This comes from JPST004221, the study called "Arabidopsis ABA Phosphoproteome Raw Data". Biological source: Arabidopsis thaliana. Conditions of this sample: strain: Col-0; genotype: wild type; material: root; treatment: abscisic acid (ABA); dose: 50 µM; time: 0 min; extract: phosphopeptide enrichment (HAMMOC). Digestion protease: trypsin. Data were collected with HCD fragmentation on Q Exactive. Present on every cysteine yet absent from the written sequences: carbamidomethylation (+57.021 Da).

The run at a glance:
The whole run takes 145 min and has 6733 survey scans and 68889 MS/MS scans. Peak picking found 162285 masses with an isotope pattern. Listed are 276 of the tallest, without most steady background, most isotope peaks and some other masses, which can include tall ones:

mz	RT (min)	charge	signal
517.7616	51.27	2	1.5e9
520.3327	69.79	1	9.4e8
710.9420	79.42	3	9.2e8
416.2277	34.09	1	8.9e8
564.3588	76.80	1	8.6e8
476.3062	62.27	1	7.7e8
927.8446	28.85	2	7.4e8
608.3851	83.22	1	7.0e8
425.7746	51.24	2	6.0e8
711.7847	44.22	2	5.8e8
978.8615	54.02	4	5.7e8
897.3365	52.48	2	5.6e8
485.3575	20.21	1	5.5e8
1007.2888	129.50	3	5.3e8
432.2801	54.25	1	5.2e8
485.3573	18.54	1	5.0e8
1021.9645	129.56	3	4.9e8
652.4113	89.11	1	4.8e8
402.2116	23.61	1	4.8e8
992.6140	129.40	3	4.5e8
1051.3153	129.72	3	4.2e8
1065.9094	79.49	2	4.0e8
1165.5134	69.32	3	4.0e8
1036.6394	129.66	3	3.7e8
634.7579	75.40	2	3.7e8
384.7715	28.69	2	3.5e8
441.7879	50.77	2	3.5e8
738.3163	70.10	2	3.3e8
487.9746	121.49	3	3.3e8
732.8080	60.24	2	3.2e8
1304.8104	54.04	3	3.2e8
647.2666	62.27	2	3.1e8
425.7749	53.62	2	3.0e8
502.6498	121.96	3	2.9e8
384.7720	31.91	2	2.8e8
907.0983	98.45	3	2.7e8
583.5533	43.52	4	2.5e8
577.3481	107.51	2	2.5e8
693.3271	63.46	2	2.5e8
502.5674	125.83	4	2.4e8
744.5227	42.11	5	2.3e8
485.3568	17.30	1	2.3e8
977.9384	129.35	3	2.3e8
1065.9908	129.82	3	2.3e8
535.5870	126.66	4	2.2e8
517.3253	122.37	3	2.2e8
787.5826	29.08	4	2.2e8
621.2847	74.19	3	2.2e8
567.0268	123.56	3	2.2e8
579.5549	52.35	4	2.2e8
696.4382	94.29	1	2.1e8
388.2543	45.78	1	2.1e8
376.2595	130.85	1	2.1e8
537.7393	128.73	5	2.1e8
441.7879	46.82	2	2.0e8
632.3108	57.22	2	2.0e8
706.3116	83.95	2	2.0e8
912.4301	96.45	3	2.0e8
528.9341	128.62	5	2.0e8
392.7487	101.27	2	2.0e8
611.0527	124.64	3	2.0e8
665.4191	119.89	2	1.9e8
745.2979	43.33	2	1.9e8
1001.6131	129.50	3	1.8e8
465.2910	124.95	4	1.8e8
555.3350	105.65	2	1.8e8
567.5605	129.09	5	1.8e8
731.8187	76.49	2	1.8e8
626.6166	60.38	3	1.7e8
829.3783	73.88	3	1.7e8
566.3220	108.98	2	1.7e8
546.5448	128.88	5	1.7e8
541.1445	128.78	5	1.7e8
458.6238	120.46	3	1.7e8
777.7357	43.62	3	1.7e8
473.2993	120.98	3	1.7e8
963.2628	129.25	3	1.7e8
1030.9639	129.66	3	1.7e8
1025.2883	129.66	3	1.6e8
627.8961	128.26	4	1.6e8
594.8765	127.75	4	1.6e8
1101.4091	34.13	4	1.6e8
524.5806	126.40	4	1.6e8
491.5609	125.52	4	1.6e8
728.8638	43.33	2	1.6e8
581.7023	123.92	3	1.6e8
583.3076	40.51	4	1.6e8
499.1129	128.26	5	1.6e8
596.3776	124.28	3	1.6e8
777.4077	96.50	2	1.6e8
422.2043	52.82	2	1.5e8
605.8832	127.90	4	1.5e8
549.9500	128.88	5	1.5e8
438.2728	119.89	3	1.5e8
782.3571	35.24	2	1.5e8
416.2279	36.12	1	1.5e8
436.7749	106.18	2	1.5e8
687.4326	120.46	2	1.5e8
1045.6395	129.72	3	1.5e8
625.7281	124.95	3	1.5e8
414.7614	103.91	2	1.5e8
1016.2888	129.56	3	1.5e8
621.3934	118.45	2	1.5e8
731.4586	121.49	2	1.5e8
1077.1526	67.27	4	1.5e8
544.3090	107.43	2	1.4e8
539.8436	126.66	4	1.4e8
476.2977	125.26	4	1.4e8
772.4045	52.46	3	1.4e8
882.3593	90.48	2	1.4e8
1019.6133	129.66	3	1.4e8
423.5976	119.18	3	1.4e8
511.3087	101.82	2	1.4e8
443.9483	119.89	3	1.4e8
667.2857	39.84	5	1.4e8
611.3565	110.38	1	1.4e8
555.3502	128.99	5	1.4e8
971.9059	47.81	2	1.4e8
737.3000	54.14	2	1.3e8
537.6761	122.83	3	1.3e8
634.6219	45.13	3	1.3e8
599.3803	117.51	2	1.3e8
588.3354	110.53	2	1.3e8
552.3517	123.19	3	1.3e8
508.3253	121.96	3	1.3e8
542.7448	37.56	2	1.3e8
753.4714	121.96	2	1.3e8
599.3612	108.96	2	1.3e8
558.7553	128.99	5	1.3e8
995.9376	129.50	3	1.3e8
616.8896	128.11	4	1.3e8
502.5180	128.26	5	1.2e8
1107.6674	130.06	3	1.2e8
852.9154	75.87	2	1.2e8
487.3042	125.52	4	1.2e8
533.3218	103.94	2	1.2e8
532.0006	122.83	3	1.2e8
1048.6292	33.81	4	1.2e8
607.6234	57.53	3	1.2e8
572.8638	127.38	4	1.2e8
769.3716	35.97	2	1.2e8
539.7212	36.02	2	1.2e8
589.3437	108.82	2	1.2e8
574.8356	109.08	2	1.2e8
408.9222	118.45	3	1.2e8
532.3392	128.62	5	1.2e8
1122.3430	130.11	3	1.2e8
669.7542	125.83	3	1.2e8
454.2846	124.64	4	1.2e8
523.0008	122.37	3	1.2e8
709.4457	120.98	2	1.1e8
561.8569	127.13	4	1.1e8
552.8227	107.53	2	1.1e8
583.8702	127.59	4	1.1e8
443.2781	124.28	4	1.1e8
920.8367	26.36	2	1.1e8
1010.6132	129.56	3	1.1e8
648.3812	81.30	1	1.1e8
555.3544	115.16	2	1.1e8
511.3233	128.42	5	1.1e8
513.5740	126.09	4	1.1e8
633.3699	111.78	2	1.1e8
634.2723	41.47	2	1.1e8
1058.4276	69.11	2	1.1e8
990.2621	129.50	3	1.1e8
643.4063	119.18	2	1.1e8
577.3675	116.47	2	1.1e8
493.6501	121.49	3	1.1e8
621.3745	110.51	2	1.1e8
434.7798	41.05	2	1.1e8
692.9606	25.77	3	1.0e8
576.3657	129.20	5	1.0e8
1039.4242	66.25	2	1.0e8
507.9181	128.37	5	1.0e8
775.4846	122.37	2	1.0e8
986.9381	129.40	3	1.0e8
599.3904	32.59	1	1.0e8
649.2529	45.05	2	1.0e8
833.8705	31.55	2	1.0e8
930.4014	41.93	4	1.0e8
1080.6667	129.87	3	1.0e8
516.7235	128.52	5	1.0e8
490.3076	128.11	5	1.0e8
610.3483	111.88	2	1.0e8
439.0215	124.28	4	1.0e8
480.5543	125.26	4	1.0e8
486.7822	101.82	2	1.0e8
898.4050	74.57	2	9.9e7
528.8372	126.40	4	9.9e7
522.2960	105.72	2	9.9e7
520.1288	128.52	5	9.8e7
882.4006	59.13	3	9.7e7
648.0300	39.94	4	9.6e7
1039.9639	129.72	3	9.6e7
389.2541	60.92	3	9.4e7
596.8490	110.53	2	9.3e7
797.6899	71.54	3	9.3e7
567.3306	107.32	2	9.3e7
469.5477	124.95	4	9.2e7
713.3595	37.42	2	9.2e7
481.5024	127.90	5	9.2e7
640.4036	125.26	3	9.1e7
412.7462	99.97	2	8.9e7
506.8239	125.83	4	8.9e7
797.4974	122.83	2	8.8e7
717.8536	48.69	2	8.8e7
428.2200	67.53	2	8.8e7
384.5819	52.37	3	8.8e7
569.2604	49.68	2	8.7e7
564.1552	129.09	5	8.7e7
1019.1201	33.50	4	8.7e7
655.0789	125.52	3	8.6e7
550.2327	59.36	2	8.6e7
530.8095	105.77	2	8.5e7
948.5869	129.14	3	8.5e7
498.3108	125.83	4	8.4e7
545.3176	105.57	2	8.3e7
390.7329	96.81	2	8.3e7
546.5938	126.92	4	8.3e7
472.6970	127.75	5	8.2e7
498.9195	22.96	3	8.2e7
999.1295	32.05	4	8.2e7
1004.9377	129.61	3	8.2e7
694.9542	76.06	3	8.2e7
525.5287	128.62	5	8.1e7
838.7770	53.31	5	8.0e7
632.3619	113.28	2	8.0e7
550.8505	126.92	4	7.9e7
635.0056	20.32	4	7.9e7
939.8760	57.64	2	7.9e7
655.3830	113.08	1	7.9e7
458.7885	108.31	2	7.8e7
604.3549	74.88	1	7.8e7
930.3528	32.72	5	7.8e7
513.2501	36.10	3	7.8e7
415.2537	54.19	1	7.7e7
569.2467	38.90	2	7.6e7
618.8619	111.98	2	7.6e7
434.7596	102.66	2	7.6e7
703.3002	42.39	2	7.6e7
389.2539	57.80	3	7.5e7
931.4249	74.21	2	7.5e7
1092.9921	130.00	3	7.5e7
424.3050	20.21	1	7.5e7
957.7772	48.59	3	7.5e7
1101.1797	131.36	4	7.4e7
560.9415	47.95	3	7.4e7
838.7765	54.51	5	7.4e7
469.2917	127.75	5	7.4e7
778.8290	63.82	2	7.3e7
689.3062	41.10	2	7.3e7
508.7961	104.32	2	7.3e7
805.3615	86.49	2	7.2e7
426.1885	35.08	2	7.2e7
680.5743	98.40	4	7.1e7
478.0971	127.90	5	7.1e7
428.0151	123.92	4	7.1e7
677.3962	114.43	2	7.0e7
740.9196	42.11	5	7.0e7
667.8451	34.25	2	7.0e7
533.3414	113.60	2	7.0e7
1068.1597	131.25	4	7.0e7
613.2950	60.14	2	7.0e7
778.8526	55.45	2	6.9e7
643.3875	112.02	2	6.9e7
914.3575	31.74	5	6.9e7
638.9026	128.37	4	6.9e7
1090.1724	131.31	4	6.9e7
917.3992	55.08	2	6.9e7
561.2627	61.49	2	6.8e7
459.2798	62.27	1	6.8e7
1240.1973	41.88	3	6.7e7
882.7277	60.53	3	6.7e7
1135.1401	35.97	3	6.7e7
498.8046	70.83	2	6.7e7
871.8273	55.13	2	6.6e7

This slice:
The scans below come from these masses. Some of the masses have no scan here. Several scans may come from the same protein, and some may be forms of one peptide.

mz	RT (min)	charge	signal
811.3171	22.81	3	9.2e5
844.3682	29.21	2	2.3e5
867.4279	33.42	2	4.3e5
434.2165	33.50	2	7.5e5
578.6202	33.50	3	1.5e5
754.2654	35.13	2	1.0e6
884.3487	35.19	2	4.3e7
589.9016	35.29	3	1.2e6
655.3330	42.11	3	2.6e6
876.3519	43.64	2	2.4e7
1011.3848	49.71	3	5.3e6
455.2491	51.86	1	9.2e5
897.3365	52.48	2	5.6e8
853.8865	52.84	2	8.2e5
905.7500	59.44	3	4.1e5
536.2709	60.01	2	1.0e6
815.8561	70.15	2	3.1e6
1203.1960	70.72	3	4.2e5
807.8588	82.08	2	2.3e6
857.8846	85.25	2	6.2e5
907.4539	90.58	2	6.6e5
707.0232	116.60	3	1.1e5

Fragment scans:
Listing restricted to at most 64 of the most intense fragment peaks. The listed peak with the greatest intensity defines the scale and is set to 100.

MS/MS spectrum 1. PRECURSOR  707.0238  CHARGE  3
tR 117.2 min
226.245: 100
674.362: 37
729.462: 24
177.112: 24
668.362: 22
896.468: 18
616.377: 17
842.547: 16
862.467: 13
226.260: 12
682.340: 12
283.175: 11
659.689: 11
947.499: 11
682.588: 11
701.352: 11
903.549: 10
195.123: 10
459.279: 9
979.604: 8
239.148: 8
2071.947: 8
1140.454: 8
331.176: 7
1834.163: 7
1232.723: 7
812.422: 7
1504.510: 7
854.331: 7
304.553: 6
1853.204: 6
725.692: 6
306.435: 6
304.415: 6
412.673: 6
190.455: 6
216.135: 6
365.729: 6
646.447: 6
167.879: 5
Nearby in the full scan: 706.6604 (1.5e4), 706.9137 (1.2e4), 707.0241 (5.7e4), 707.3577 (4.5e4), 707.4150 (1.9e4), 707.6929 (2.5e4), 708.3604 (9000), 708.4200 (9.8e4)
Interpretation: KTS(ph)VDDQASQHLLSLLQR (prob. 80%); alternatively KT(ph)SVDDQASQHLLSLLQR (prob. 5%)
Protein: Chorismate synthase (CBE1, Q56YR0)
Ions assigned (first sequence): 616.377 [y(5)], 674.362 [precursor-H3PO4(3+)], 701.352 [precursor-NH3(3+)], 729.462 [y(6)], 812.422 [y(14)(2+)], 842.547 [y(7)], 854.331 [b(7)], 896.468 [y(16)-H3PO4(2+)], 979.604 [y(8)], 1140.454 [b(10)]

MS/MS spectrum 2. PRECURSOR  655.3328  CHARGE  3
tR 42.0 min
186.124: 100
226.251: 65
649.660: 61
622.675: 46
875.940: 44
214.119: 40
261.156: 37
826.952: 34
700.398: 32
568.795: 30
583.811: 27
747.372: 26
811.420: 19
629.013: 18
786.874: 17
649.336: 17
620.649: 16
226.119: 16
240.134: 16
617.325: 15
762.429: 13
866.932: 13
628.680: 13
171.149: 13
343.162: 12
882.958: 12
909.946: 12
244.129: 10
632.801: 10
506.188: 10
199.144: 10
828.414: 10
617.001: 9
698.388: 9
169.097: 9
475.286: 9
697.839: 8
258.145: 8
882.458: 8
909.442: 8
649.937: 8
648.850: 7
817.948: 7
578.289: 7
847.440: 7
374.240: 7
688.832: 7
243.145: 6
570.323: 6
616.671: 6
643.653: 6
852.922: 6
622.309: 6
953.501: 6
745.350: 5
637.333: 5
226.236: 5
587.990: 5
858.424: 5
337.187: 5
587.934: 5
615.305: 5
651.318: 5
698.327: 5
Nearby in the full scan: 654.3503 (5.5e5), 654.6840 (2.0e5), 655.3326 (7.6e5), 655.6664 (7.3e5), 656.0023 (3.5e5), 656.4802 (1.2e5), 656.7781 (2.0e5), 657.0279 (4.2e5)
Interpretation: NVEKVEEIRS(ph)PQTINK (prob. 99%)
Protein: Chorismate synthase (CBE1, Q56YR0)
Ions assigned: 186.124 [a(2)], 214.119 [b(2)], 226.119 [int. PQ], 240.134 [int. EK-H2O], 243.145 [y(2)-H2O], 244.129 [y(2)-NH3], 258.145 [int. EK], 261.156 [y(2)], 343.162 [b(3)], 374.240 [y(3)], 475.286 [y(4)], 568.795 [y(9)(2+)], 570.323 [b(5)], 583.811 [b(10)-H3PO4(2+)], 622.675 [precursor-H3PO4(3+)], 632.801 [b(10)(2+)], 648.850 [y(11)-H3PO4(2+)], 649.336 [precursor-H2O(3+)], 649.660 [precursor-NH3(3+)], 688.832 [y(11)-H2O(2+)], 697.839 [y(11)(2+)], 698.388 [y(12)-H3PO4(2+)], 700.398 [y(6)], 745.350 [b(12)(2+)], 747.372 [y(12)(2+)], 762.429 [y(13)-H3PO4(2+)], 786.874 [b(13)-H2O(2+)], 811.420 [y(13)(2+)], 826.952 [y(14)-H3PO4(2+)], 828.414 [b(7)], 866.932 [y(14)-H2O(2+)], 875.940 [y(14)(2+)], 909.442 [b(15)(2+)], 909.946 [b(15)(2+) iso1]

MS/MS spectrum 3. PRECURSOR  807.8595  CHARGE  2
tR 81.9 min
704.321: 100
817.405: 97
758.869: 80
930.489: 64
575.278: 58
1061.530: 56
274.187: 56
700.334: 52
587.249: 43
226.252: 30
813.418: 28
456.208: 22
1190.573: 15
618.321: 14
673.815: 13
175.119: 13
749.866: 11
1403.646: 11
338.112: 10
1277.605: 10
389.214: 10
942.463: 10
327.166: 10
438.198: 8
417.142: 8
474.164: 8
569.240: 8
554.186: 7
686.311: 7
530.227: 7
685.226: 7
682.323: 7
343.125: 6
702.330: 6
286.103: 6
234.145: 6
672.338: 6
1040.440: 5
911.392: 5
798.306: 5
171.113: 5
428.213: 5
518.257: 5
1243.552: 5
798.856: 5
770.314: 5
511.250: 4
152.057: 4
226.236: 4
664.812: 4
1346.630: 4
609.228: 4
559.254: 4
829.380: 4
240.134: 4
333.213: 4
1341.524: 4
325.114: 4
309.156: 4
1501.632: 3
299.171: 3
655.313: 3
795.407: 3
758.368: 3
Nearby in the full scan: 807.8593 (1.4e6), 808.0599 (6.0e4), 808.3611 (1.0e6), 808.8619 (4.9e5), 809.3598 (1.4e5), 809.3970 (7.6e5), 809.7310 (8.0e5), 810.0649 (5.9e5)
Interpretation: IGS(ph)SEMLIEGEDVR (prob. 99%)
Protein: Chorismate synthase (CBE1, Q56YR0)
Ions assigned: 171.113 [b(2)], 175.119 [y(1)], 240.134 [b(3)-H3PO4], 274.187 [y(2)], 327.166 [b(4)-H3PO4], 338.112 [b(3)], 389.214 [y(3)], 456.208 [b(5)-H3PO4], 518.257 [y(4)], 554.186 [b(5)], 575.278 [y(5)], 587.249 [b(6)-H3PO4], 673.815 [y(12)-H3PO4(2+)], 685.226 [b(6)], 686.311 [y(6)-H2O], 700.334 [b(7)-H3PO4], 702.330 [y(13)-H3PO4(2+)], 704.321 [y(6)], 758.869 [precursor-H3PO4(2+)], 770.314 [a(7)], 798.306 [b(7)], 798.856 [precursor-H2O(2+)], 813.418 [b(8)-H3PO4], 817.405 [y(7)], 911.392 [b(8)], 930.489 [y(8)], 942.463 [b(9)-H3PO4], 1040.440 [b(9)], 1061.530 [y(9)], 1190.573 [y(10)], 1243.552 [b(12)-H3PO4], 1277.605 [y(11)], 1341.524 [b(12)], 1346.630 [y(12)-H3PO4], 1403.646 [y(13)-H3PO4], 1501.632 [y(13)]

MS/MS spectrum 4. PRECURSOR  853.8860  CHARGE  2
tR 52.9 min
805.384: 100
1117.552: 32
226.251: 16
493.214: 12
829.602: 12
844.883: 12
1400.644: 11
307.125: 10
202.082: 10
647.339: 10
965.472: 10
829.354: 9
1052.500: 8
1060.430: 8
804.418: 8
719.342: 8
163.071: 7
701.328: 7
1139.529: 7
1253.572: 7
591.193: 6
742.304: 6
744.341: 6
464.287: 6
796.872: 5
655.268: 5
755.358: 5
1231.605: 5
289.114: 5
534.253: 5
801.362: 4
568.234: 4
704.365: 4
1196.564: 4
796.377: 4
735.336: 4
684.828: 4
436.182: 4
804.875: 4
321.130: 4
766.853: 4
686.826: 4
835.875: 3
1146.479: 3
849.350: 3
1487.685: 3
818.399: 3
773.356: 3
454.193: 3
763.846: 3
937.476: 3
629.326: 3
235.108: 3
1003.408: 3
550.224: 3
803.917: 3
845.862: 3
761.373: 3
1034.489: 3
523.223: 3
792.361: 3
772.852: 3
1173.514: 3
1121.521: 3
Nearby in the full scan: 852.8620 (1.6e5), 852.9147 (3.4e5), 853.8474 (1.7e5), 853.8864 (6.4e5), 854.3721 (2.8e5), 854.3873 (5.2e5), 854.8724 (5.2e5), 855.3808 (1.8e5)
Interpretation: none found

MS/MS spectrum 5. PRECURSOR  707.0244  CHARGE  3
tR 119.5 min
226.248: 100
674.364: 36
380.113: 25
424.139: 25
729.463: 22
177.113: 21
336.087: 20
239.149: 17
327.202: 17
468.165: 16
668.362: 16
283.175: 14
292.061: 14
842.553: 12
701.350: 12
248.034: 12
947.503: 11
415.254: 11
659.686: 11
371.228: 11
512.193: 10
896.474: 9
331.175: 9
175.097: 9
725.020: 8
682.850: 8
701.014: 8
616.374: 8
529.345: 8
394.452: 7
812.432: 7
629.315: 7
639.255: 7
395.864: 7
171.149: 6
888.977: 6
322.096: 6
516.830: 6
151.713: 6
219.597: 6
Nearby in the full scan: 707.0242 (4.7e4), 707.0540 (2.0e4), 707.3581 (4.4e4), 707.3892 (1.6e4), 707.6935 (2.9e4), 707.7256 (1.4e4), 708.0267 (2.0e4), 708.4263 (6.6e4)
Interpretation: KTS(ph)VDDQASQHLLSLLQR (prob. 50%); alternatively KTSVDDQAS(ph)QHLLSLLQR (prob. 35%); alternatively KT(ph)SVDDQASQHLLSLLQR (prob. 5%)
Protein: Chorismate synthase (CBE1, Q56YR0)
Ions assigned (first sequence): 529.345 [y(4)], 616.374 [y(5)], 639.255 [b(11)(2+)], 674.364 [precursor-H3PO4(3+)], 701.014 [precursor-H2O(3+)], 701.350 [precursor-NH3(3+)], 729.463 [y(6)], 812.432 [y(14)(2+)], 842.553 [y(7)], 896.474 [y(16)-H3PO4(2+)]

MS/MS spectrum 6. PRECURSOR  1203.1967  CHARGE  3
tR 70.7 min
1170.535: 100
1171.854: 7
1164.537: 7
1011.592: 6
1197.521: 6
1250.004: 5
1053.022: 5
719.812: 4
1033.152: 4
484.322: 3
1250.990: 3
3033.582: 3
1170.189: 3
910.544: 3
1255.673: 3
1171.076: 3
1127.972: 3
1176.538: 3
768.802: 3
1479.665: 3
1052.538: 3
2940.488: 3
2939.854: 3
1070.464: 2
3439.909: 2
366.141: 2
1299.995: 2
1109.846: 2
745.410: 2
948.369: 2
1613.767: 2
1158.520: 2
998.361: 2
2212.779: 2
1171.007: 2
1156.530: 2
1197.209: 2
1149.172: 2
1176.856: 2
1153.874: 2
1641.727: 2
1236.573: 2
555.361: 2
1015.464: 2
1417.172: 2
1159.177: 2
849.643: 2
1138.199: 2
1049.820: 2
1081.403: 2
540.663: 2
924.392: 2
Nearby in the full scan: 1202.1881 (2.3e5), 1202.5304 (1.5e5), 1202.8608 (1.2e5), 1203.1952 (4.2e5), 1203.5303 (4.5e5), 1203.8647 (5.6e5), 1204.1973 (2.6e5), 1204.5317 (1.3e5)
Interpretation: (ac)-AS(ph)TEPERENREDETEVNEDEDTGAQVAPIVR (prob. 55%); alternatively (ac)-AST(ph)EPERENREDETEVNEDEDTGAQVAPIVR (prob. 35%)
Protein: Ran-binding protein 1 homolog c (RANBP1C, P92985)
Ions assigned (first sequence): 484.322 [y(4)], 555.361 [y(5)], 719.812 [b(12)-H3PO4(2+)], 768.802 [b(12)(2+)], 910.544 [y(9)], 924.392 [b(8)-H3PO4], 948.369 [b(15)(2+)], 1011.592 [y(10)], 1070.464 [b(18)-H3PO4(2+)], 1109.846 [y(29)(3+)], 1127.972 [b(19)-H3PO4(2+)], 1158.520 [y(21)(2+)], 1170.535 [precursor-H3PO4(3+)], 1197.209 [precursor-H2O(3+)], 1197.521 [precursor-NH3(3+)], 1236.573 [y(22)(2+)], 1250.004 [b(21)-H3PO4(2+)], 1255.673 [y(12)], 1613.767 [y(15)]

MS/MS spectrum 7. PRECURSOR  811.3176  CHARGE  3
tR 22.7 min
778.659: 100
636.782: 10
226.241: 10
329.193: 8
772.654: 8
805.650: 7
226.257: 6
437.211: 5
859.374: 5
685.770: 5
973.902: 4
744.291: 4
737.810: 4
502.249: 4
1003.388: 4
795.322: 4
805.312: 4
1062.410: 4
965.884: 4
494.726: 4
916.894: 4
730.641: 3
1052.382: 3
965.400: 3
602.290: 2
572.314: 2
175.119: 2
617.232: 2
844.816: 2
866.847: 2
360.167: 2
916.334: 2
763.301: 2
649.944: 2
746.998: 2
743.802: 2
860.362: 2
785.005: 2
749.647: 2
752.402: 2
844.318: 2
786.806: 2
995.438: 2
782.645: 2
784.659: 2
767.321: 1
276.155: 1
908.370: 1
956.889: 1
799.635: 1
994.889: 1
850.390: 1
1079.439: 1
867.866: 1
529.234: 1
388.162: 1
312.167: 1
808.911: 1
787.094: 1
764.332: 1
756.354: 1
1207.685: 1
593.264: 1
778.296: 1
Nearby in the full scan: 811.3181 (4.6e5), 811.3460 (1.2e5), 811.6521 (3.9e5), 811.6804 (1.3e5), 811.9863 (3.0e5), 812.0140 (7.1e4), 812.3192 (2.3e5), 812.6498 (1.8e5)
Interpretation: SGGWNDKDSDSQS(ph)DRDSGEPGR (prob. 95%); alternatively SGGWNDKDSDS(ph)QSDRDSGEPGR (prob. 5%)
Protein: Chorismate synthase (CBE1, Q56YR0)
Ions assigned (first sequence): 175.119 [y(1)], 312.167 [y(3)-NH3], 329.193 [y(3)], 360.167 [a(4)], 388.162 [b(4)], 437.211 [y(8)(2+)], 494.726 [y(9)(2+)], 529.234 [y(10)-H3PO4(2+)], 593.264 [y(11)-H3PO4(2+)], 602.290 [y(6)], 617.232 [b(6)], 636.782 [y(12)-H3PO4(2+)], 685.770 [y(12)(2+)], 737.810 [y(14)-H3PO4(2+)], 744.291 [y(19)(3+)], 763.301 [y(20)(3+)], 778.296 [y(14)-NH3(2+)], 778.659 [precursor-H3PO4(3+)], 786.806 [y(14)(2+)], 795.322 [y(15)-H3PO4(2+)], 805.312 [precursor-H2O(3+)], 805.650 [precursor-NH3(3+)], 844.318 [y(15)(2+)], 844.816 [y(15)(2+) iso1], 859.374 [y(16)-H3PO4(2+)], 860.362 [b(8)], 866.847 [b(16)-H3PO4(2+)], 908.370 [y(16)(2+)], 916.894 [y(17)-H3PO4(2+)], 965.884 [y(17)(2+)], 973.902 [y(18)-H3PO4(2+)], 1003.388 [b(19)-H3PO4(2+)], 1052.382 [b(19)(2+)], 1062.410 [b(10)]

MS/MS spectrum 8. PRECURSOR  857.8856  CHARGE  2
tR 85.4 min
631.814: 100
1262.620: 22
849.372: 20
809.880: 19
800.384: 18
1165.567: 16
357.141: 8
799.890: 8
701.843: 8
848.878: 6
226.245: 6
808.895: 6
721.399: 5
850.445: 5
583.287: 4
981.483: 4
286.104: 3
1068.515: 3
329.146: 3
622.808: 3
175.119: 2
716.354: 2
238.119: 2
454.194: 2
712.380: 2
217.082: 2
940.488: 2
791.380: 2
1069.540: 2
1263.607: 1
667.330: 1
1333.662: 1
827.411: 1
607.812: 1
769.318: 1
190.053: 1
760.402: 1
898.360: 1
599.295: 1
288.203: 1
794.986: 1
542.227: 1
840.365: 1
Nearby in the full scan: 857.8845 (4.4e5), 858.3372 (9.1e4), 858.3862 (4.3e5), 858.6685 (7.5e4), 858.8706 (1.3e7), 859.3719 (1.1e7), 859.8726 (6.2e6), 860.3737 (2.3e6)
Interpretation: QGS(ph)VGHELDLGFGYR (prob. 99%)
Protein: Chorismate synthase (CBE1, Q56YR0)
Ions assigned: 175.119 [y(1)], 599.295 [y(5)], 712.380 [y(6)], 716.354 [y(13)-H3PO4(2+)], 808.895 [precursor-H3PO4(2+)], 827.411 [y(7)], 848.878 [precursor-H2O(2+)], 849.372 [precursor-NH3(2+)], 940.488 [y(8)], 1069.540 [y(9)], 1263.607 [y(11)]

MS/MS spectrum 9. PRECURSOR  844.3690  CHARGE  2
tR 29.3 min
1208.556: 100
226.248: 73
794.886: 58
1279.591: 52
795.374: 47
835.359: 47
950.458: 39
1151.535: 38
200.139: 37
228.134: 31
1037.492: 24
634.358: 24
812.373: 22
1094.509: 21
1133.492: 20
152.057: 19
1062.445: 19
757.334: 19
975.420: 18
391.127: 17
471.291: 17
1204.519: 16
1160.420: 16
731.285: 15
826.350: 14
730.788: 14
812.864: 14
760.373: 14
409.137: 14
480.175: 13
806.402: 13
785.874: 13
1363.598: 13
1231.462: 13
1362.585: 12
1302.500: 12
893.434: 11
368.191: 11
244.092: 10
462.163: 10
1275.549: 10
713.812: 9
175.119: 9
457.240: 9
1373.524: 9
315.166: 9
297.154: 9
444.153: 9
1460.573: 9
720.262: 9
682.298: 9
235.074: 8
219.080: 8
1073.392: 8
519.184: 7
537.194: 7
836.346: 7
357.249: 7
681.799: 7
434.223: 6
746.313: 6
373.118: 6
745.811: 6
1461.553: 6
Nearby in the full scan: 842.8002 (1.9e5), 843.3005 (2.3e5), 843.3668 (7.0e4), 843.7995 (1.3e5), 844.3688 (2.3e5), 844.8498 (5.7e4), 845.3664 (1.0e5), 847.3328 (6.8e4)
Interpretation: SSSM(ox)AGGGSGSGDYGGPIK (prob. 99%)
Protein: hypothetical protein (AT9943_LOCUS19533, A0A7G2F9Q3)
Ions assigned: 219.080 [int. M(ox)A], 235.074 [int. SM(ox)], 244.092 [b(3)-H2O], 357.249 [y(3)], 391.127 [b(4)-H2O], 409.137 [b(4)], 462.163 [b(5)-H2O], 471.291 [y(5)], 480.175 [b(5)], 519.184 [b(6)-H2O], 537.194 [b(6)], 634.358 [y(6)], 713.812 [y(16)(2+)], 720.262 [b(9)-H2O], 757.334 [y(17)(2+)], 806.402 [y(8)], 835.359 [precursor-H2O(2+)], 893.434 [y(9)], 950.458 [y(10)], 1037.492 [y(11)], 1094.509 [y(12)], 1151.535 [y(13)], 1208.556 [y(14)], 1279.591 [y(15)]

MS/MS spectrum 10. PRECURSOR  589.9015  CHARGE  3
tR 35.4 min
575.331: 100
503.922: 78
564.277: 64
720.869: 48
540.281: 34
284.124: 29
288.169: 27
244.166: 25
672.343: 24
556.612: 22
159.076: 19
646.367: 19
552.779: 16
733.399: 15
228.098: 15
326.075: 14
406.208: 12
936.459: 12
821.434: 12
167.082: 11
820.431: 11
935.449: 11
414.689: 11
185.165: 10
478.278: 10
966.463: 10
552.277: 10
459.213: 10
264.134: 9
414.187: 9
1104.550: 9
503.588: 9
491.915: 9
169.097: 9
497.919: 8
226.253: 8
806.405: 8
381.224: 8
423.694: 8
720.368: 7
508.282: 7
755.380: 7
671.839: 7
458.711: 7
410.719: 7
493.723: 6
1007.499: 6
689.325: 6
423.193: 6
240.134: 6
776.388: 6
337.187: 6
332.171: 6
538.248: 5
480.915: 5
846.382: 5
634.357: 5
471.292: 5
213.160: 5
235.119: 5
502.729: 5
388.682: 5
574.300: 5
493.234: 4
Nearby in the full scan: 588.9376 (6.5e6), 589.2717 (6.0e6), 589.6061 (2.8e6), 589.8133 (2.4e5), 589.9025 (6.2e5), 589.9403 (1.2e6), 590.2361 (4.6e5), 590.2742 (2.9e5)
Interpretation: S(ph)SSM(ox)AGGGSGSGDYGGPIK (prob. 30%); alternatively SSS(ph)M(ox)AGGGSGSGDYGGPIK (prob. 10%); alternatively SS(ph)SM(ox)AGGGSGSGDYGGPIK (prob. 10%); alternatively SSSM(ox)AGGGS(ph)GSGDYGGPIK (prob. 5%)
Protein: hypothetical protein (AT9943_LOCUS19533, A0A7G2F9Q3), if the peptide is right
Ions assigned (first sequence): 471.292 [y(5)], 634.357 [y(6)], 806.405 [y(8)]

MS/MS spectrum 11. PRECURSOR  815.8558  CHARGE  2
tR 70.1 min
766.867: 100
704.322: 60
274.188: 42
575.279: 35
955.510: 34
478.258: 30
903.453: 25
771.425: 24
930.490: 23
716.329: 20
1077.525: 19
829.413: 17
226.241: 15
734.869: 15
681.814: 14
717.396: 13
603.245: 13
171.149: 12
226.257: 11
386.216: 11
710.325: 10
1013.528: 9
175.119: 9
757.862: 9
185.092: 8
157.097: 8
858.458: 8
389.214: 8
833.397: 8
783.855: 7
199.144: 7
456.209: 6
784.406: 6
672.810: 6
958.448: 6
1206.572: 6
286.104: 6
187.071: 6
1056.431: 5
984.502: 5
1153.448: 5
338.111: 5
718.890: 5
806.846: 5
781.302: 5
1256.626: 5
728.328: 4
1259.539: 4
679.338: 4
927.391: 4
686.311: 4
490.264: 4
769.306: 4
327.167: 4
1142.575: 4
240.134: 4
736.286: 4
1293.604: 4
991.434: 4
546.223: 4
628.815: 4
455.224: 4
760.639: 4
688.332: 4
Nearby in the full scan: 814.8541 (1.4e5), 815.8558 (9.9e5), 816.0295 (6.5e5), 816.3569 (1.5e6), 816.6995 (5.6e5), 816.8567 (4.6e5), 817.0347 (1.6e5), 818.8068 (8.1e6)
Compared with scan 3, the neutral mass is about 15.99 Da heavier. Recurring here: that scan's b(3), y(1), y(2), y(3), y(5), y(6) and y(8). Shifted by that mass: that scan's b(8) to 927.391, b(9) to 1056.431, y(9) to 1077.525, y(10) to 1206.572, y(11) to 1293.604.
Interpretation: IGS(ph)SEM(ox)LIEGEDVR (prob. 98%)
Protein: Chorismate synthase (CBE1, Q56YR0)
Ions assigned: 175.119 [y(1)], 187.071 [int. EG], 240.134 [b(3)-H3PO4], 274.188 [y(2)], 327.167 [b(4)-H3PO4], 338.111 [b(3)], 389.214 [y(3)], 456.209 [b(5)-H3PO4], 575.279 [y(5)], 603.245 [b(6)-H3PO4], 681.814 [y(12)-H3PO4(2+)], 686.311 [y(6)-H2O], 704.322 [y(6)], 710.325 [y(13)-H3PO4(2+)], 716.329 [b(7)-H3PO4], 766.867 [precursor-H3PO4(2+)], 783.855 [precursor-CH4SO(2+)], 806.846 [precursor-H2O(2+)], 829.413 [b(8)-H3PO4], 927.391 [b(8)], 930.490 [y(8)], 958.448 [b(9)-H3PO4], 1013.528 [y(9)-CH4SO], 1056.431 [b(9)], 1077.525 [y(9)], 1142.575 [y(10)-CH4SO], 1206.572 [y(10)], 1259.539 [b(12)-H3PO4], 1293.604 [y(11)]

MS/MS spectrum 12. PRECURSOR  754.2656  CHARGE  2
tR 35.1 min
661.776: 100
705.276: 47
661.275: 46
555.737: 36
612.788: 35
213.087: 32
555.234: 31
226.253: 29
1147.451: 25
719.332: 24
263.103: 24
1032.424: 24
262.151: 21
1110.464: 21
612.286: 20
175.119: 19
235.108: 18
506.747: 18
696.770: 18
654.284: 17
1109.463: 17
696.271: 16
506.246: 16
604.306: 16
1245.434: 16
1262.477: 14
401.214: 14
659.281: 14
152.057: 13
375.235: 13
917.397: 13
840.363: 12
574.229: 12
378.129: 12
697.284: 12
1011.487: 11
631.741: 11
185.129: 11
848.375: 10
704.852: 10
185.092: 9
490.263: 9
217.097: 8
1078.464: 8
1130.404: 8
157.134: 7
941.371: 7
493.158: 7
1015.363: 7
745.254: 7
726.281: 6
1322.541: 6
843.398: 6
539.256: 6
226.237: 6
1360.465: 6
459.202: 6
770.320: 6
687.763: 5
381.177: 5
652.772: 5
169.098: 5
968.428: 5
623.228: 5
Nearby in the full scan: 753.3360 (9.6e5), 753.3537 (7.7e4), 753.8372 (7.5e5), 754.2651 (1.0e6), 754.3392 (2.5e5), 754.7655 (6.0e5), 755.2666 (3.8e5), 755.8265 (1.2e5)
Interpretation: FDDDS(ph)EDNDLSR (prob. 99%)
Protein: hypothetical protein (AT9943_LOCUS19757, A0A7G2FCN3)
Ions assigned: 175.119 [y(1)], 235.108 [a(2)], 262.151 [y(2)], 263.103 [b(2)], 375.235 [y(3)], 378.129 [b(3)], 459.202 [y(8)-H3PO4(2+)], 490.263 [y(4)], 493.158 [b(4)], 574.229 [y(10)-H3PO4(2+)], 604.306 [y(5)], 631.741 [y(11)-H3PO4(2+)], 705.276 [precursor-H3PO4(2+)], 719.332 [y(6)], 745.254 [precursor-H2O(2+)], 848.375 [y(7)], 917.397 [y(8)-H3PO4], 1032.424 [y(9)-H3PO4], 1130.404 [y(9)], 1147.451 [y(10)-H3PO4], 1245.434 [y(10)], 1262.477 [y(11)-H3PO4], 1360.465 [y(11)]

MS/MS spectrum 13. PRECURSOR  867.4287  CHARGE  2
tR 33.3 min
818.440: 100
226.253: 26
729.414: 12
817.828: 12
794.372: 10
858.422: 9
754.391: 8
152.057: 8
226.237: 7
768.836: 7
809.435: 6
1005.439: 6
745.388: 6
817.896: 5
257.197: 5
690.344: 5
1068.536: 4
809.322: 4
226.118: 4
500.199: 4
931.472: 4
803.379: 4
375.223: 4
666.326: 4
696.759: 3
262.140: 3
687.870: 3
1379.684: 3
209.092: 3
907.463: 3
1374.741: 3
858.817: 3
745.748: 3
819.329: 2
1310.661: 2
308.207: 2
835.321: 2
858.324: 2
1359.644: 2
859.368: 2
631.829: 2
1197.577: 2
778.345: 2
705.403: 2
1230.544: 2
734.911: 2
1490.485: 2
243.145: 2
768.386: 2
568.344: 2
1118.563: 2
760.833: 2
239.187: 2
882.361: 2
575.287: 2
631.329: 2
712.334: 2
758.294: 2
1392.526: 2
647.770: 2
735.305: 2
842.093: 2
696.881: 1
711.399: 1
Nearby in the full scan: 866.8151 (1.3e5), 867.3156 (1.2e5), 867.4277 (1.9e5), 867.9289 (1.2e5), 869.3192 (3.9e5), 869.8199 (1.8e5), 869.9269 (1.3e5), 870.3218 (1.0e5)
Interpretation: KKS(ph)LEHSDGPSILDK (prob. 99%)
Protein: Chorismate synthase (CBE1, Q56YR0)
Ions assigned: 239.187 [b(2)-H2O], 257.197 [b(2)], 262.140 [y(2)], 375.223 [y(3)], 568.344 [b(5)-H3PO4], 631.329 [b(12)-H3PO4(2+)], 631.829 [b(12)-H3PO4(2+) iso1], 666.326 [b(5)], 687.870 [b(13)-H3PO4(2+)], 690.344 [y(13)-H3PO4(2+)], 705.403 [b(6)-H3PO4], 711.399 [y(7)-H2O], 729.414 [y(7)], 745.388 [b(14)-H3PO4(2+)], 754.391 [y(14)-H3PO4(2+)], 794.372 [b(14)(2+)], 803.379 [b(6)], 818.440 [precursor-H3PO4(2+)], 858.422 [precursor-H2O(2+)], 907.463 [b(8)-H3PO4], 931.472 [y(9)], 1005.439 [b(8)], 1068.536 [y(10)], 1197.577 [y(11)], 1310.661 [y(12)], 1359.644 [b(12)], 1374.741 [b(13)-H3PO4], 1379.684 [y(13)-H3PO4]

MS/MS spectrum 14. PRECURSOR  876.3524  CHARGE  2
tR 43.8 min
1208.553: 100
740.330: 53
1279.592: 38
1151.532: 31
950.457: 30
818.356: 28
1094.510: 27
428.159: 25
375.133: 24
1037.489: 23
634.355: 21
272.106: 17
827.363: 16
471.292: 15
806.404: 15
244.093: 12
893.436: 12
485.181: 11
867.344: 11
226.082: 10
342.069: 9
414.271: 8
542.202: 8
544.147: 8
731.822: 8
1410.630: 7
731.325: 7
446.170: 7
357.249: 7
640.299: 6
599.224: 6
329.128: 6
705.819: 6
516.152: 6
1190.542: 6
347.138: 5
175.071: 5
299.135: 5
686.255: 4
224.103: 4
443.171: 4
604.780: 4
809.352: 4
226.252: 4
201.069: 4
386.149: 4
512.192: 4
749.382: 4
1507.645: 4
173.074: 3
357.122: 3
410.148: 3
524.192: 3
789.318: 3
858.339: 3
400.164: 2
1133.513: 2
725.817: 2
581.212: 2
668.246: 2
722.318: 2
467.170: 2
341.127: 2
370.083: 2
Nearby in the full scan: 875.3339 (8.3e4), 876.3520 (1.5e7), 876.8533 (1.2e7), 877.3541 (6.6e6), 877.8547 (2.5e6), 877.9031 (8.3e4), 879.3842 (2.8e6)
Relative to scan 9, the neutral mass is about 63.97 Da heavier. Shared peaks include that scan's y(8), y(9), y(10), y(11), y(12), y(13), y(14) and y(15). Moved by the same mass, divided by the ion's charge: scan 9's b(5) to 544.147, y(17)(2+) to 789.318.
Interpretation: SSS(ph)MAGGGSGSGDYGGPIK (prob. 95%)
Protein: hypothetical protein (AT9943_LOCUS19533, A0A7G2F9Q3)
Ions assigned: 175.071 [b(2)], 244.093 [b(3)-H3PO4], 342.069 [b(3)], 357.249 [y(3)], 370.083 [int. S(ph)MA], 375.133 [b(4)-H3PO4], 414.271 [y(4)], 446.170 [b(5)-H3PO4], 471.292 [y(5)], 516.152 [a(5)], 544.147 [b(5)], 604.780 [y(14)(2+)], 634.355 [y(6)], 640.299 [y(15)(2+)], 705.819 [y(16)(2+)], 740.330 [y(17)-H3PO4(2+)], 749.382 [y(7)], 789.318 [y(17)(2+)], 806.404 [y(8)], 827.363 [precursor-H3PO4(2+)], 867.344 [precursor-H2O(2+)], 893.436 [y(9)], 950.457 [y(10)], 1037.489 [y(11)], 1094.510 [y(12)], 1133.513 [y(13)-H2O], 1151.532 [y(13)], 1190.542 [y(14)-H2O], 1208.553 [y(14)], 1279.592 [y(15)], 1410.630 [y(16)]

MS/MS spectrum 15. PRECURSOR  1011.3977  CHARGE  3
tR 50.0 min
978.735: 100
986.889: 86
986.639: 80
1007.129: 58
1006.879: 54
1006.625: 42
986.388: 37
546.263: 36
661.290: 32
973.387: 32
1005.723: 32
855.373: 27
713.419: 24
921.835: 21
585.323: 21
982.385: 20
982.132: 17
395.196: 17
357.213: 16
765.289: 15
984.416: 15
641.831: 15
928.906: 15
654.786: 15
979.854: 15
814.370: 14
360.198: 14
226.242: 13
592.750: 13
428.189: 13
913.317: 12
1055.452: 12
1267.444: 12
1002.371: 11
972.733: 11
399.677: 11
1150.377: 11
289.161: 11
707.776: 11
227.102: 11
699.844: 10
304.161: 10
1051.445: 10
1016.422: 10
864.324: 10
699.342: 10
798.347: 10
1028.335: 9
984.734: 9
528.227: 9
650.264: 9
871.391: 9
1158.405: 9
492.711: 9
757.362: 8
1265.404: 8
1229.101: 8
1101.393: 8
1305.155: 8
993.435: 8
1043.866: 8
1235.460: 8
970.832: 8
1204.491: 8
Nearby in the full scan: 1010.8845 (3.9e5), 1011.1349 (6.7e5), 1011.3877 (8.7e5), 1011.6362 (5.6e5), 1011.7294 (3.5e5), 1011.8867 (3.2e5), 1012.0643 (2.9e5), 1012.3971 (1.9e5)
Interpretation: DARDS(ph)FNDETFGSSDSTSEDRAEEER (prob. 60%)
Protein: Chorismate synthase (CBE1, Q56YR0), if the peptide is right
Ions assigned: 304.161 [y(2)], 395.196 [y(6)(2+)], 654.786 [y(11)(2+)], 978.735 [precursor-H3PO4(3+)], 1005.723 [precursor-NH3(3+)], 1016.422 [y(18)(2+)], 1204.491 [y(21)(2+)]

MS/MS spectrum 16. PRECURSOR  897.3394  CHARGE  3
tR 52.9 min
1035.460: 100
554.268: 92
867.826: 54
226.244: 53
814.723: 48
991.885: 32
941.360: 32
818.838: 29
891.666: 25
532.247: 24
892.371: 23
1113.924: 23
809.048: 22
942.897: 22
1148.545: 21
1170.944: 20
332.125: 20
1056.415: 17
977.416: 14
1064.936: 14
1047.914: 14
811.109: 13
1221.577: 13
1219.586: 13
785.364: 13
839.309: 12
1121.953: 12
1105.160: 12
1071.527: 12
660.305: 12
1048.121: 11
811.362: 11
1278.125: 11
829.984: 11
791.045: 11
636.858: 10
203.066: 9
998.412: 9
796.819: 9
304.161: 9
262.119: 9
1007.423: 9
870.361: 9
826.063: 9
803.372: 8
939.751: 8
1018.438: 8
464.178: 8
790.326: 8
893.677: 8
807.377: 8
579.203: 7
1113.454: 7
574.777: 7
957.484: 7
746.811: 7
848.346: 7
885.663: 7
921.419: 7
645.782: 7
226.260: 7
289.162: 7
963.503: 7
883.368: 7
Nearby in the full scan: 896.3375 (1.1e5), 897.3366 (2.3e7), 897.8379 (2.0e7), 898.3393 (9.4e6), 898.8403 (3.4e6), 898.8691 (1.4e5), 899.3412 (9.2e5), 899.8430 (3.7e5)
Interpretation: DSFNDETFGSSDSTS(ph)EDRAEEER (prob. 40%); alternatively DSFNDETFGSSDS(ph)TSEDRAEEER (prob. 35%); alternatively DSFNDETFGSSDST(ph)SEDRAEEER (prob. 15%)
Protein: Chorismate synthase (CBE1, Q56YR0)
Ions assigned (first sequence): 203.066 [b(2)], 304.161 [y(2)], 332.125 [b(3)-H2O], 464.178 [b(4)], 579.203 [b(5)], 645.782 [y(11)-H3PO4(2+)], 746.811 [y(13)-H3PO4(2+)], 790.326 [y(14)-H3PO4(2+)], 818.838 [y(15)-H3PO4(2+)], 829.984 [y(21)(3+)], 839.309 [y(14)(2+)], 867.826 [y(15)(2+)], 891.666 [precursor-NH3(3+)], 892.371 [y(16)-H3PO4(2+)], 941.360 [y(16)(2+)], 942.897 [y(17)-H3PO4(2+)], 991.885 [y(17)(2+)], 1007.423 [y(18)-H3PO4(2+)], 1056.415 [y(18)(2+)], 1064.936 [y(19)-H3PO4(2+)], 1113.924 [y(19)(2+)], 1121.953 [y(20)-H3PO4(2+)], 1170.944 [y(20)(2+)]

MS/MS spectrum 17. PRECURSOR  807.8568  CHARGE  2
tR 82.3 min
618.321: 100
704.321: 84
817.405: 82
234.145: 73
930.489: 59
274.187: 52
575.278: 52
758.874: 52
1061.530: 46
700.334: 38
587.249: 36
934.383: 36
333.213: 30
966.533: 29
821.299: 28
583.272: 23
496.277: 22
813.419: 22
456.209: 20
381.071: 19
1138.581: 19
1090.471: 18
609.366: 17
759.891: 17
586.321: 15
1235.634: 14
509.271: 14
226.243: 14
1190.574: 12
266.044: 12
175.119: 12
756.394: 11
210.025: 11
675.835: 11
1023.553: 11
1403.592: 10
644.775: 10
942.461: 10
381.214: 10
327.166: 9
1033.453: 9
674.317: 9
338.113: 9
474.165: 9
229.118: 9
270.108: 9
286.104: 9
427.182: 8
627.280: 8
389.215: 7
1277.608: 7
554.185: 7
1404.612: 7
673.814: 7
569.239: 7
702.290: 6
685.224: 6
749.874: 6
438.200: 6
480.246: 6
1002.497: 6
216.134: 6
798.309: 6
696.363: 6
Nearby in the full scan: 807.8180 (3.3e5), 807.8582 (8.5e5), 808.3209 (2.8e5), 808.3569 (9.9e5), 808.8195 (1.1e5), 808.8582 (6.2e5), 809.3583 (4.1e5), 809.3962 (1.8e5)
The same precursor as scan 3 and at about the same time. Shared peaks include that scan's y(3), y(5), y(6), y(7), y(8), y(9), y(10) and y(11).
Interpretation: IGS(ph)SEMLIEGEDVR (prob. 95%)
Protein: Chorismate synthase (CBE1, Q56YR0)
Ions assigned: 175.119 [y(1)], 274.187 [y(2)], 327.166 [b(4)-H3PO4], 338.113 [b(3)], 389.215 [y(3)], 456.209 [b(5)-H3PO4], 554.185 [b(5)], 575.278 [y(5)], 587.249 [b(6)-H3PO4], 673.814 [y(12)-H3PO4(2+)], 674.317 [y(12)-H3PO4(2+) iso1], 685.224 [b(6)], 700.334 [b(7)-H3PO4], 704.321 [y(6)], 758.874 [precursor-H3PO4(2+)], 798.309 [b(7)], 813.419 [b(8)-H3PO4], 817.405 [y(7)], 930.489 [y(8)], 942.461 [b(9)-H3PO4], 1061.530 [y(9)], 1190.574 [y(10)], 1277.608 [y(11)]

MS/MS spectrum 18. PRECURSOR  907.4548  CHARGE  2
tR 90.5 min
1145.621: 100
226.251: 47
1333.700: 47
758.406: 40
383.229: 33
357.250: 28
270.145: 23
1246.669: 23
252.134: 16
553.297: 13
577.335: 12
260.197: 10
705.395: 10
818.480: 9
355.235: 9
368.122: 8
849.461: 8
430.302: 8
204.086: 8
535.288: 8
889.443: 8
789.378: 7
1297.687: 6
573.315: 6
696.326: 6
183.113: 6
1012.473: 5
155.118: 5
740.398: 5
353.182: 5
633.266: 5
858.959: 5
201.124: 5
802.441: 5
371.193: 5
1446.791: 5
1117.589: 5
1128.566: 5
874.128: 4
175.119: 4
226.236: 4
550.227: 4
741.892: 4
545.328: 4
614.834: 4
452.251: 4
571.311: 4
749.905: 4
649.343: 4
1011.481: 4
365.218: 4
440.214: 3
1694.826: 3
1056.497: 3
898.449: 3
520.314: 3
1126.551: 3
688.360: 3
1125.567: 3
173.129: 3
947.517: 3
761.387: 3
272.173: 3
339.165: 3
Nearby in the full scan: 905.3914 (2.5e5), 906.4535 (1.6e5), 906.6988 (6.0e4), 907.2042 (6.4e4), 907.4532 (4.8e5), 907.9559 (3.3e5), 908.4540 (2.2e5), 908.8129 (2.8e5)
Interpretation: LSS(ph)ISTPTEIQGYPIK (prob. 90%); alternatively LS(ph)SISTPTEIQGYPIK (prob. 5%)
Protein: Chorismate synthase (CBE1, Q56YR0)
Ions assigned (first sequence): 173.129 [a(2)], 183.113 [b(2)-H2O], 201.124 [b(2)], 260.197 [y(2)], 270.145 [b(3)-H3PO4], 353.182 [int. EIQ-H2O], 357.250 [y(3)], 368.122 [b(3)], 371.193 [int. EIQ], 383.229 [b(4)-H3PO4], 520.314 [y(4)], 550.227 [b(5)-H2O], 571.311 [b(6)-H3PO4], 573.315 [y(10)(2+)], 577.335 [y(5)], 614.834 [y(11)-H2O(2+)], 705.395 [y(6)], 758.406 [y(14)-H3PO4(2+)], 818.480 [y(7)], 898.449 [precursor-H2O(2+)], 947.517 [y(8)], 1145.621 [y(10)], 1246.669 [y(11)], 1333.700 [y(12)], 1446.791 [y(13)]

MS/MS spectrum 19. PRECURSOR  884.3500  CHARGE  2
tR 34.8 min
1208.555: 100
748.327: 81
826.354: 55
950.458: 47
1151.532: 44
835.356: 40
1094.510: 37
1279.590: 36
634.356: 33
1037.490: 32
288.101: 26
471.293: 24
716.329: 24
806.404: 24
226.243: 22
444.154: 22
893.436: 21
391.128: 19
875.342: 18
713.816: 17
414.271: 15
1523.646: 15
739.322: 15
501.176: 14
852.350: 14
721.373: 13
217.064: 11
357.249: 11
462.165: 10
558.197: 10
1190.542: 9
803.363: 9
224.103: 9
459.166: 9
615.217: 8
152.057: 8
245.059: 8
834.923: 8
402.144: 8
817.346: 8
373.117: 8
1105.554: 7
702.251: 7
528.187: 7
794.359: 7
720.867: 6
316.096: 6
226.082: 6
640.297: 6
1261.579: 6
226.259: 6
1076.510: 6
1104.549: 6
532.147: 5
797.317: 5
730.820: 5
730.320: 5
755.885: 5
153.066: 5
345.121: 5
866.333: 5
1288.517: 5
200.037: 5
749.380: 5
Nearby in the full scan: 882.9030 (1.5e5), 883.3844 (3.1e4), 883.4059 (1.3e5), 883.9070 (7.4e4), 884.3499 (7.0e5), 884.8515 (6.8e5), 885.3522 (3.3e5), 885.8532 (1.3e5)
Against scan 14, this peptide measures about 16.00 Da heavier. The peaks in common include that scan's y(9), y(10), y(11), y(12), y(13), y(14), y(15) and y(15)(2+). Moved by the same mass, divided by the ion's charge: that scan's y(16)(2+) to 713.816, y(17)(2+) to 797.317.
Interpretation: SSS(ph)M(ox)AGGGSGSGDYGGPIK (prob. 90%)
Protein: hypothetical protein (AT9943_LOCUS19533, A0A7G2F9Q3)
Ions assigned: 357.249 [y(3)], 391.128 [b(4)-H3PO4], 414.271 [y(4)], 462.165 [b(5)-H3PO4], 471.293 [y(5)], 634.356 [y(6)], 640.297 [y(15)(2+)], 713.816 [y(16)(2+)], 748.327 [y(17)-H3PO4(2+)], 749.380 [y(7)], 797.317 [y(17)(2+)], 806.404 [y(8)], 835.356 [precursor-H3PO4(2+)], 852.350 [precursor-CH4SO(2+)], 875.342 [precursor-H2O(2+)], 893.436 [y(9)], 950.458 [y(10)], 1037.490 [y(11)], 1076.510 [y(12)-H2O], 1094.510 [y(12)], 1151.532 [y(13)], 1190.542 [y(14)-H2O], 1208.555 [y(14)], 1261.579 [y(15)-H2O], 1279.590 [y(15)]

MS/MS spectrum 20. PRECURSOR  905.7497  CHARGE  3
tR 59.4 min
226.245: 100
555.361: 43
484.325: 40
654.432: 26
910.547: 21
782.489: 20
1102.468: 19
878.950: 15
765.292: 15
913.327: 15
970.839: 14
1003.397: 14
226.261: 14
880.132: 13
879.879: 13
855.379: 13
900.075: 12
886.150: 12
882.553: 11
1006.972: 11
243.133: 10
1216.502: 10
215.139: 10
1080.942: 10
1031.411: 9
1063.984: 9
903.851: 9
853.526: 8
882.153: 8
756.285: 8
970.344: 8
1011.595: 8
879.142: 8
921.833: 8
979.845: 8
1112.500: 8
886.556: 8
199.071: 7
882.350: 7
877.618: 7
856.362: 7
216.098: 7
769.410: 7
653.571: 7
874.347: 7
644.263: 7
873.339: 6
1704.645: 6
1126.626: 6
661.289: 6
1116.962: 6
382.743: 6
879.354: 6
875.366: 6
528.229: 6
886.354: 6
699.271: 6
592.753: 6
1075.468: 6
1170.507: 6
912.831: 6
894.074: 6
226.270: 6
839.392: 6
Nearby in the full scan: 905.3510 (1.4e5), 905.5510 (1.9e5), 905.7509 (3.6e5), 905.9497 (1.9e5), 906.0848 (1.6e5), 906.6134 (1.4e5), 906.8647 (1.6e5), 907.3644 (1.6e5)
Interpretation: ENREDETEVNEDEDTGAQVAPIVR (prob. 99%)
Protein: Ran-binding protein 1 homolog c (RANBP1C, P92985)
Ions assigned: 216.098 [a(2)], 484.325 [y(4)], 555.361 [y(5)], 644.263 [b(5)], 654.432 [y(6)], 756.285 [b(6)-NH3], 782.489 [y(7)], 853.526 [y(8)], 874.347 [b(7)], 900.075 [precursor-NH3(3+)], 910.547 [y(9)], 1003.397 [b(8)], 1011.595 [y(10)], 1031.411 [b(18)(2+)], 1080.942 [b(19)(2+)], 1102.468 [b(9)], 1126.626 [y(11)], 1216.502 [b(10)], 1704.645 [b(14)]

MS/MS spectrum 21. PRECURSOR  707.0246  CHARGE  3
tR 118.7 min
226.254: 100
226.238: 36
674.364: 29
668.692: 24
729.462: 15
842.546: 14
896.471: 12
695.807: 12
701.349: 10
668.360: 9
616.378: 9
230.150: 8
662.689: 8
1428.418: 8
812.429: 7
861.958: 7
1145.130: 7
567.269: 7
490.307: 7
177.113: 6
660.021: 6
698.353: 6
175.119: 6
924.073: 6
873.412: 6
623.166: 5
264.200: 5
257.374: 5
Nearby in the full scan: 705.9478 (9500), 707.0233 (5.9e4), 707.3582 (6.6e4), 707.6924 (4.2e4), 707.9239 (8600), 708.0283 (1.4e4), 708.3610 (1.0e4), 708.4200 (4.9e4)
Interpretation: KTS(ph)VDDQASQHLLSLLQR (prob. 80%); alternatively KTSVDDQAS(ph)QHLLSLLQR (prob. 5%)
Protein: Chorismate synthase (CBE1, Q56YR0)
Ions assigned (first sequence): 175.119 [y(1)], 230.150 [b(2)], 490.307 [y(8)(2+)], 616.378 [y(5)], 674.364 [precursor-H3PO4(3+)], 695.807 [b(12)(2+)], 701.349 [precursor-NH3(3+)], 729.462 [y(6)], 812.429 [y(14)(2+)], 842.546 [y(7)], 861.958 [y(15)(2+)], 896.471 [y(16)-H3PO4(2+)]

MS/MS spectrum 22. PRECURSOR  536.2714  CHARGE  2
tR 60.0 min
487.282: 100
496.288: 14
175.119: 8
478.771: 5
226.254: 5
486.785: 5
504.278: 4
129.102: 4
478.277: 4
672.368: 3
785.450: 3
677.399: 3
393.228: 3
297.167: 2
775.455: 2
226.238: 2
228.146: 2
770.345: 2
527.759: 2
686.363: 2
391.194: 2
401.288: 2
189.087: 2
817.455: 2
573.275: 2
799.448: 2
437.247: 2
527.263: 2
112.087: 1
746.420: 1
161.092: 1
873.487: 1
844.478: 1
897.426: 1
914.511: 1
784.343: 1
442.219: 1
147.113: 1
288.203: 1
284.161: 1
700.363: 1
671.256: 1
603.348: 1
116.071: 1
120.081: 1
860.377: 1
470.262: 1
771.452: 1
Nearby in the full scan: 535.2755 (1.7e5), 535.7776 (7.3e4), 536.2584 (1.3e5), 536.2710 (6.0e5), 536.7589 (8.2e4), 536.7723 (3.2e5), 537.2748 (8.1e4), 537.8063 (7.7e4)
Interpretation: RAS(ph)FELLR (prob. 99%)
Protein: Chorismate synthase (CBE1, Q56YR0)
Ions assigned: 112.087 [imm. R-NH3], 120.081 [imm. F], 175.119 [y(1)], 228.146 [b(2)], 288.203 [y(2)], 297.167 [b(3)-H3PO4], 401.288 [y(3)], 487.282 [precursor-H3PO4(2+)], 527.263 [precursor-H2O(2+)], 527.759 [precursor-NH3(2+)], 573.275 [b(5)-H3PO4], 671.256 [b(5)], 677.399 [y(5)], 686.363 [b(6)-H3PO4], 746.420 [y(6)-H3PO4], 784.343 [b(6)], 799.448 [b(7)-H3PO4], 817.455 [y(7)-H3PO4], 897.426 [b(7)]

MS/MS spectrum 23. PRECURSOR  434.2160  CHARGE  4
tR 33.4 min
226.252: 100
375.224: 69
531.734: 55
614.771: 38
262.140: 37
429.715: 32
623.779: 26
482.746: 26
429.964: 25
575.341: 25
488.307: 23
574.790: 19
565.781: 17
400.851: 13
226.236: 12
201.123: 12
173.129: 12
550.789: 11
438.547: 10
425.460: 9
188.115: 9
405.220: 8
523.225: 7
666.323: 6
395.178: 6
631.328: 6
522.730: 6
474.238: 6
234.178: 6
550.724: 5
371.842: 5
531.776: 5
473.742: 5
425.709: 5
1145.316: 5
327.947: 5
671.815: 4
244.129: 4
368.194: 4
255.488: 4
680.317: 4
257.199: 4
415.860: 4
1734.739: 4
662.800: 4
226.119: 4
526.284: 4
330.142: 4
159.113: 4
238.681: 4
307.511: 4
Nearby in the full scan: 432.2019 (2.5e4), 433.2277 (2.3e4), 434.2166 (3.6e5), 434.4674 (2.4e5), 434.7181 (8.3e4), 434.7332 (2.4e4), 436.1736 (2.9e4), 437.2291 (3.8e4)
Same neutral mass as scan 13, in a different charge state and at about the same time. Recurring here: scan 13's b(2), b(5), y(2) and y(3).
Interpretation: KKS(ph)LEHSDGPSILDK (prob. 80%); alternatively KKSLEHS(ph)DGPSILDK (prob. 20%)
Protein: Chorismate synthase (CBE1, Q56YR0)
Ions assigned (first sequence): 173.129 [int. SI-CO], 188.115 [y(3)(2+)], 201.123 [int. SI], 244.129 [y(2)-H2O], 257.199 [b(2)], 262.140 [y(2)], 375.224 [y(3)], 429.715 [precursor-H2O(4+)], 429.964 [precursor-NH3(4+)], 482.746 [b(9)-H3PO4(2+)], 488.307 [y(4)], 522.730 [b(9)-H2O(2+)], 523.225 [b(9)-NH3(2+)], 526.284 [int. PSILD], 531.734 [b(9)(2+)], 574.790 [b(11)-H3PO4(2+)], 575.341 [y(5)], 614.771 [b(11)-H2O(2+)], 623.779 [b(11)(2+)], 631.328 [b(12)-H3PO4(2+)], 666.323 [b(5)], 671.815 [b(12)-NH3(2+)], 680.317 [b(12)(2+)]

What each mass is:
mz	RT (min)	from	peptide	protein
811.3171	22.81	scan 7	SGGWNDKDSDSQS(ph)DRDSGEPGR (site uncertain)	CBE1
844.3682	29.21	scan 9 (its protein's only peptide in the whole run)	SSSM(ox)AGGGSGSGDYGGPIK	hypothetical protein (A0A7G2F9Q3) (rests on one peptide)
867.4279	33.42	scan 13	KKS(ph)LEHSDGPSILDK	CBE1
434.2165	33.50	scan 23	KKS(ph)LEHSDGPSILDK (site uncertain)	CBE1
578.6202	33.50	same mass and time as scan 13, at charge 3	KKS(ph)LEHSDGPSILDK	CBE1
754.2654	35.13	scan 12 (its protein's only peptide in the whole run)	FDDDS(ph)EDNDLSR	hypothetical protein (A0A7G2FCN3) (rests on one peptide)
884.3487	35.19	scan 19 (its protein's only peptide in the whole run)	SSS(ph)M(ox)AGGGSGSGDYGGPIK	hypothetical protein (A0A7G2F9Q3) (rests on one peptide)
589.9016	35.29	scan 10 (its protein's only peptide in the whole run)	S(ph)SSM(ox)AGGGSGSGDYGGPIK (only a guess)	hypothetical protein (A0A7G2F9Q3), if the peptide is right (rests on one peptide)
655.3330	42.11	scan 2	NVEKVEEIRS(ph)PQTINK	CBE1
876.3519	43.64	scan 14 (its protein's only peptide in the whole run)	SSS(ph)MAGGGSGSGDYGGPIK	hypothetical protein (A0A7G2F9Q3) (rests on one peptide)
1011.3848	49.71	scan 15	DARDS(ph)FNDETFGSSDSTSEDRAEEER (uncertain)	CBE1, if the peptide is right
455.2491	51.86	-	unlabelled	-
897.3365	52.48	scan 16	DSFNDETFGSSDSTS(ph)EDRAEEER (site uncertain)	CBE1
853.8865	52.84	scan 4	unlabelled	-
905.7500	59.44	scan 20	ENREDETEVNEDEDTGAQVAPIVR	RANBP1C
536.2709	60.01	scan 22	RAS(ph)FELLR	CBE1
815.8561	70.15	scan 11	IGS(ph)SEM(ox)LIEGEDVR	CBE1
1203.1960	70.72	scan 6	(ac)-AS(ph)TEPERENREDETEVNEDEDTGAQVAPIVR (site uncertain)	RANBP1C
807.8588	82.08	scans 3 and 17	IGS(ph)SEMLIEGEDVR	CBE1
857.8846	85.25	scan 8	QGS(ph)VGHELDLGFGYR	CBE1
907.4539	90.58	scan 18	LSS(ph)ISTPTEIQGYPIK (site uncertain)	CBE1
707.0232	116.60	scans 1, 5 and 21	KTS(ph)VDDQASQHLLSLLQR (site uncertain)	CBE1

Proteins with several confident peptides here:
- Scans 1, 2, 3, 5, 7, 8, 11, 13, 16, 17, 18, 21, 22 and 23: 9 peptides of Chorismate synthase (CBE1, Q56YR0). These scans cover residues 111-132, 204-226, 229-236, 358-371, 404-419, 430-444, 464-479, 601-618 and 977-991 of its 991 residues. Scan 15 may belong here too.
- Scans 6 and 20: 2 peptides of Ran-binding protein 1 homolog c (RANBP1C, P92985). These scans cover residues 2-32 of its 219 residues.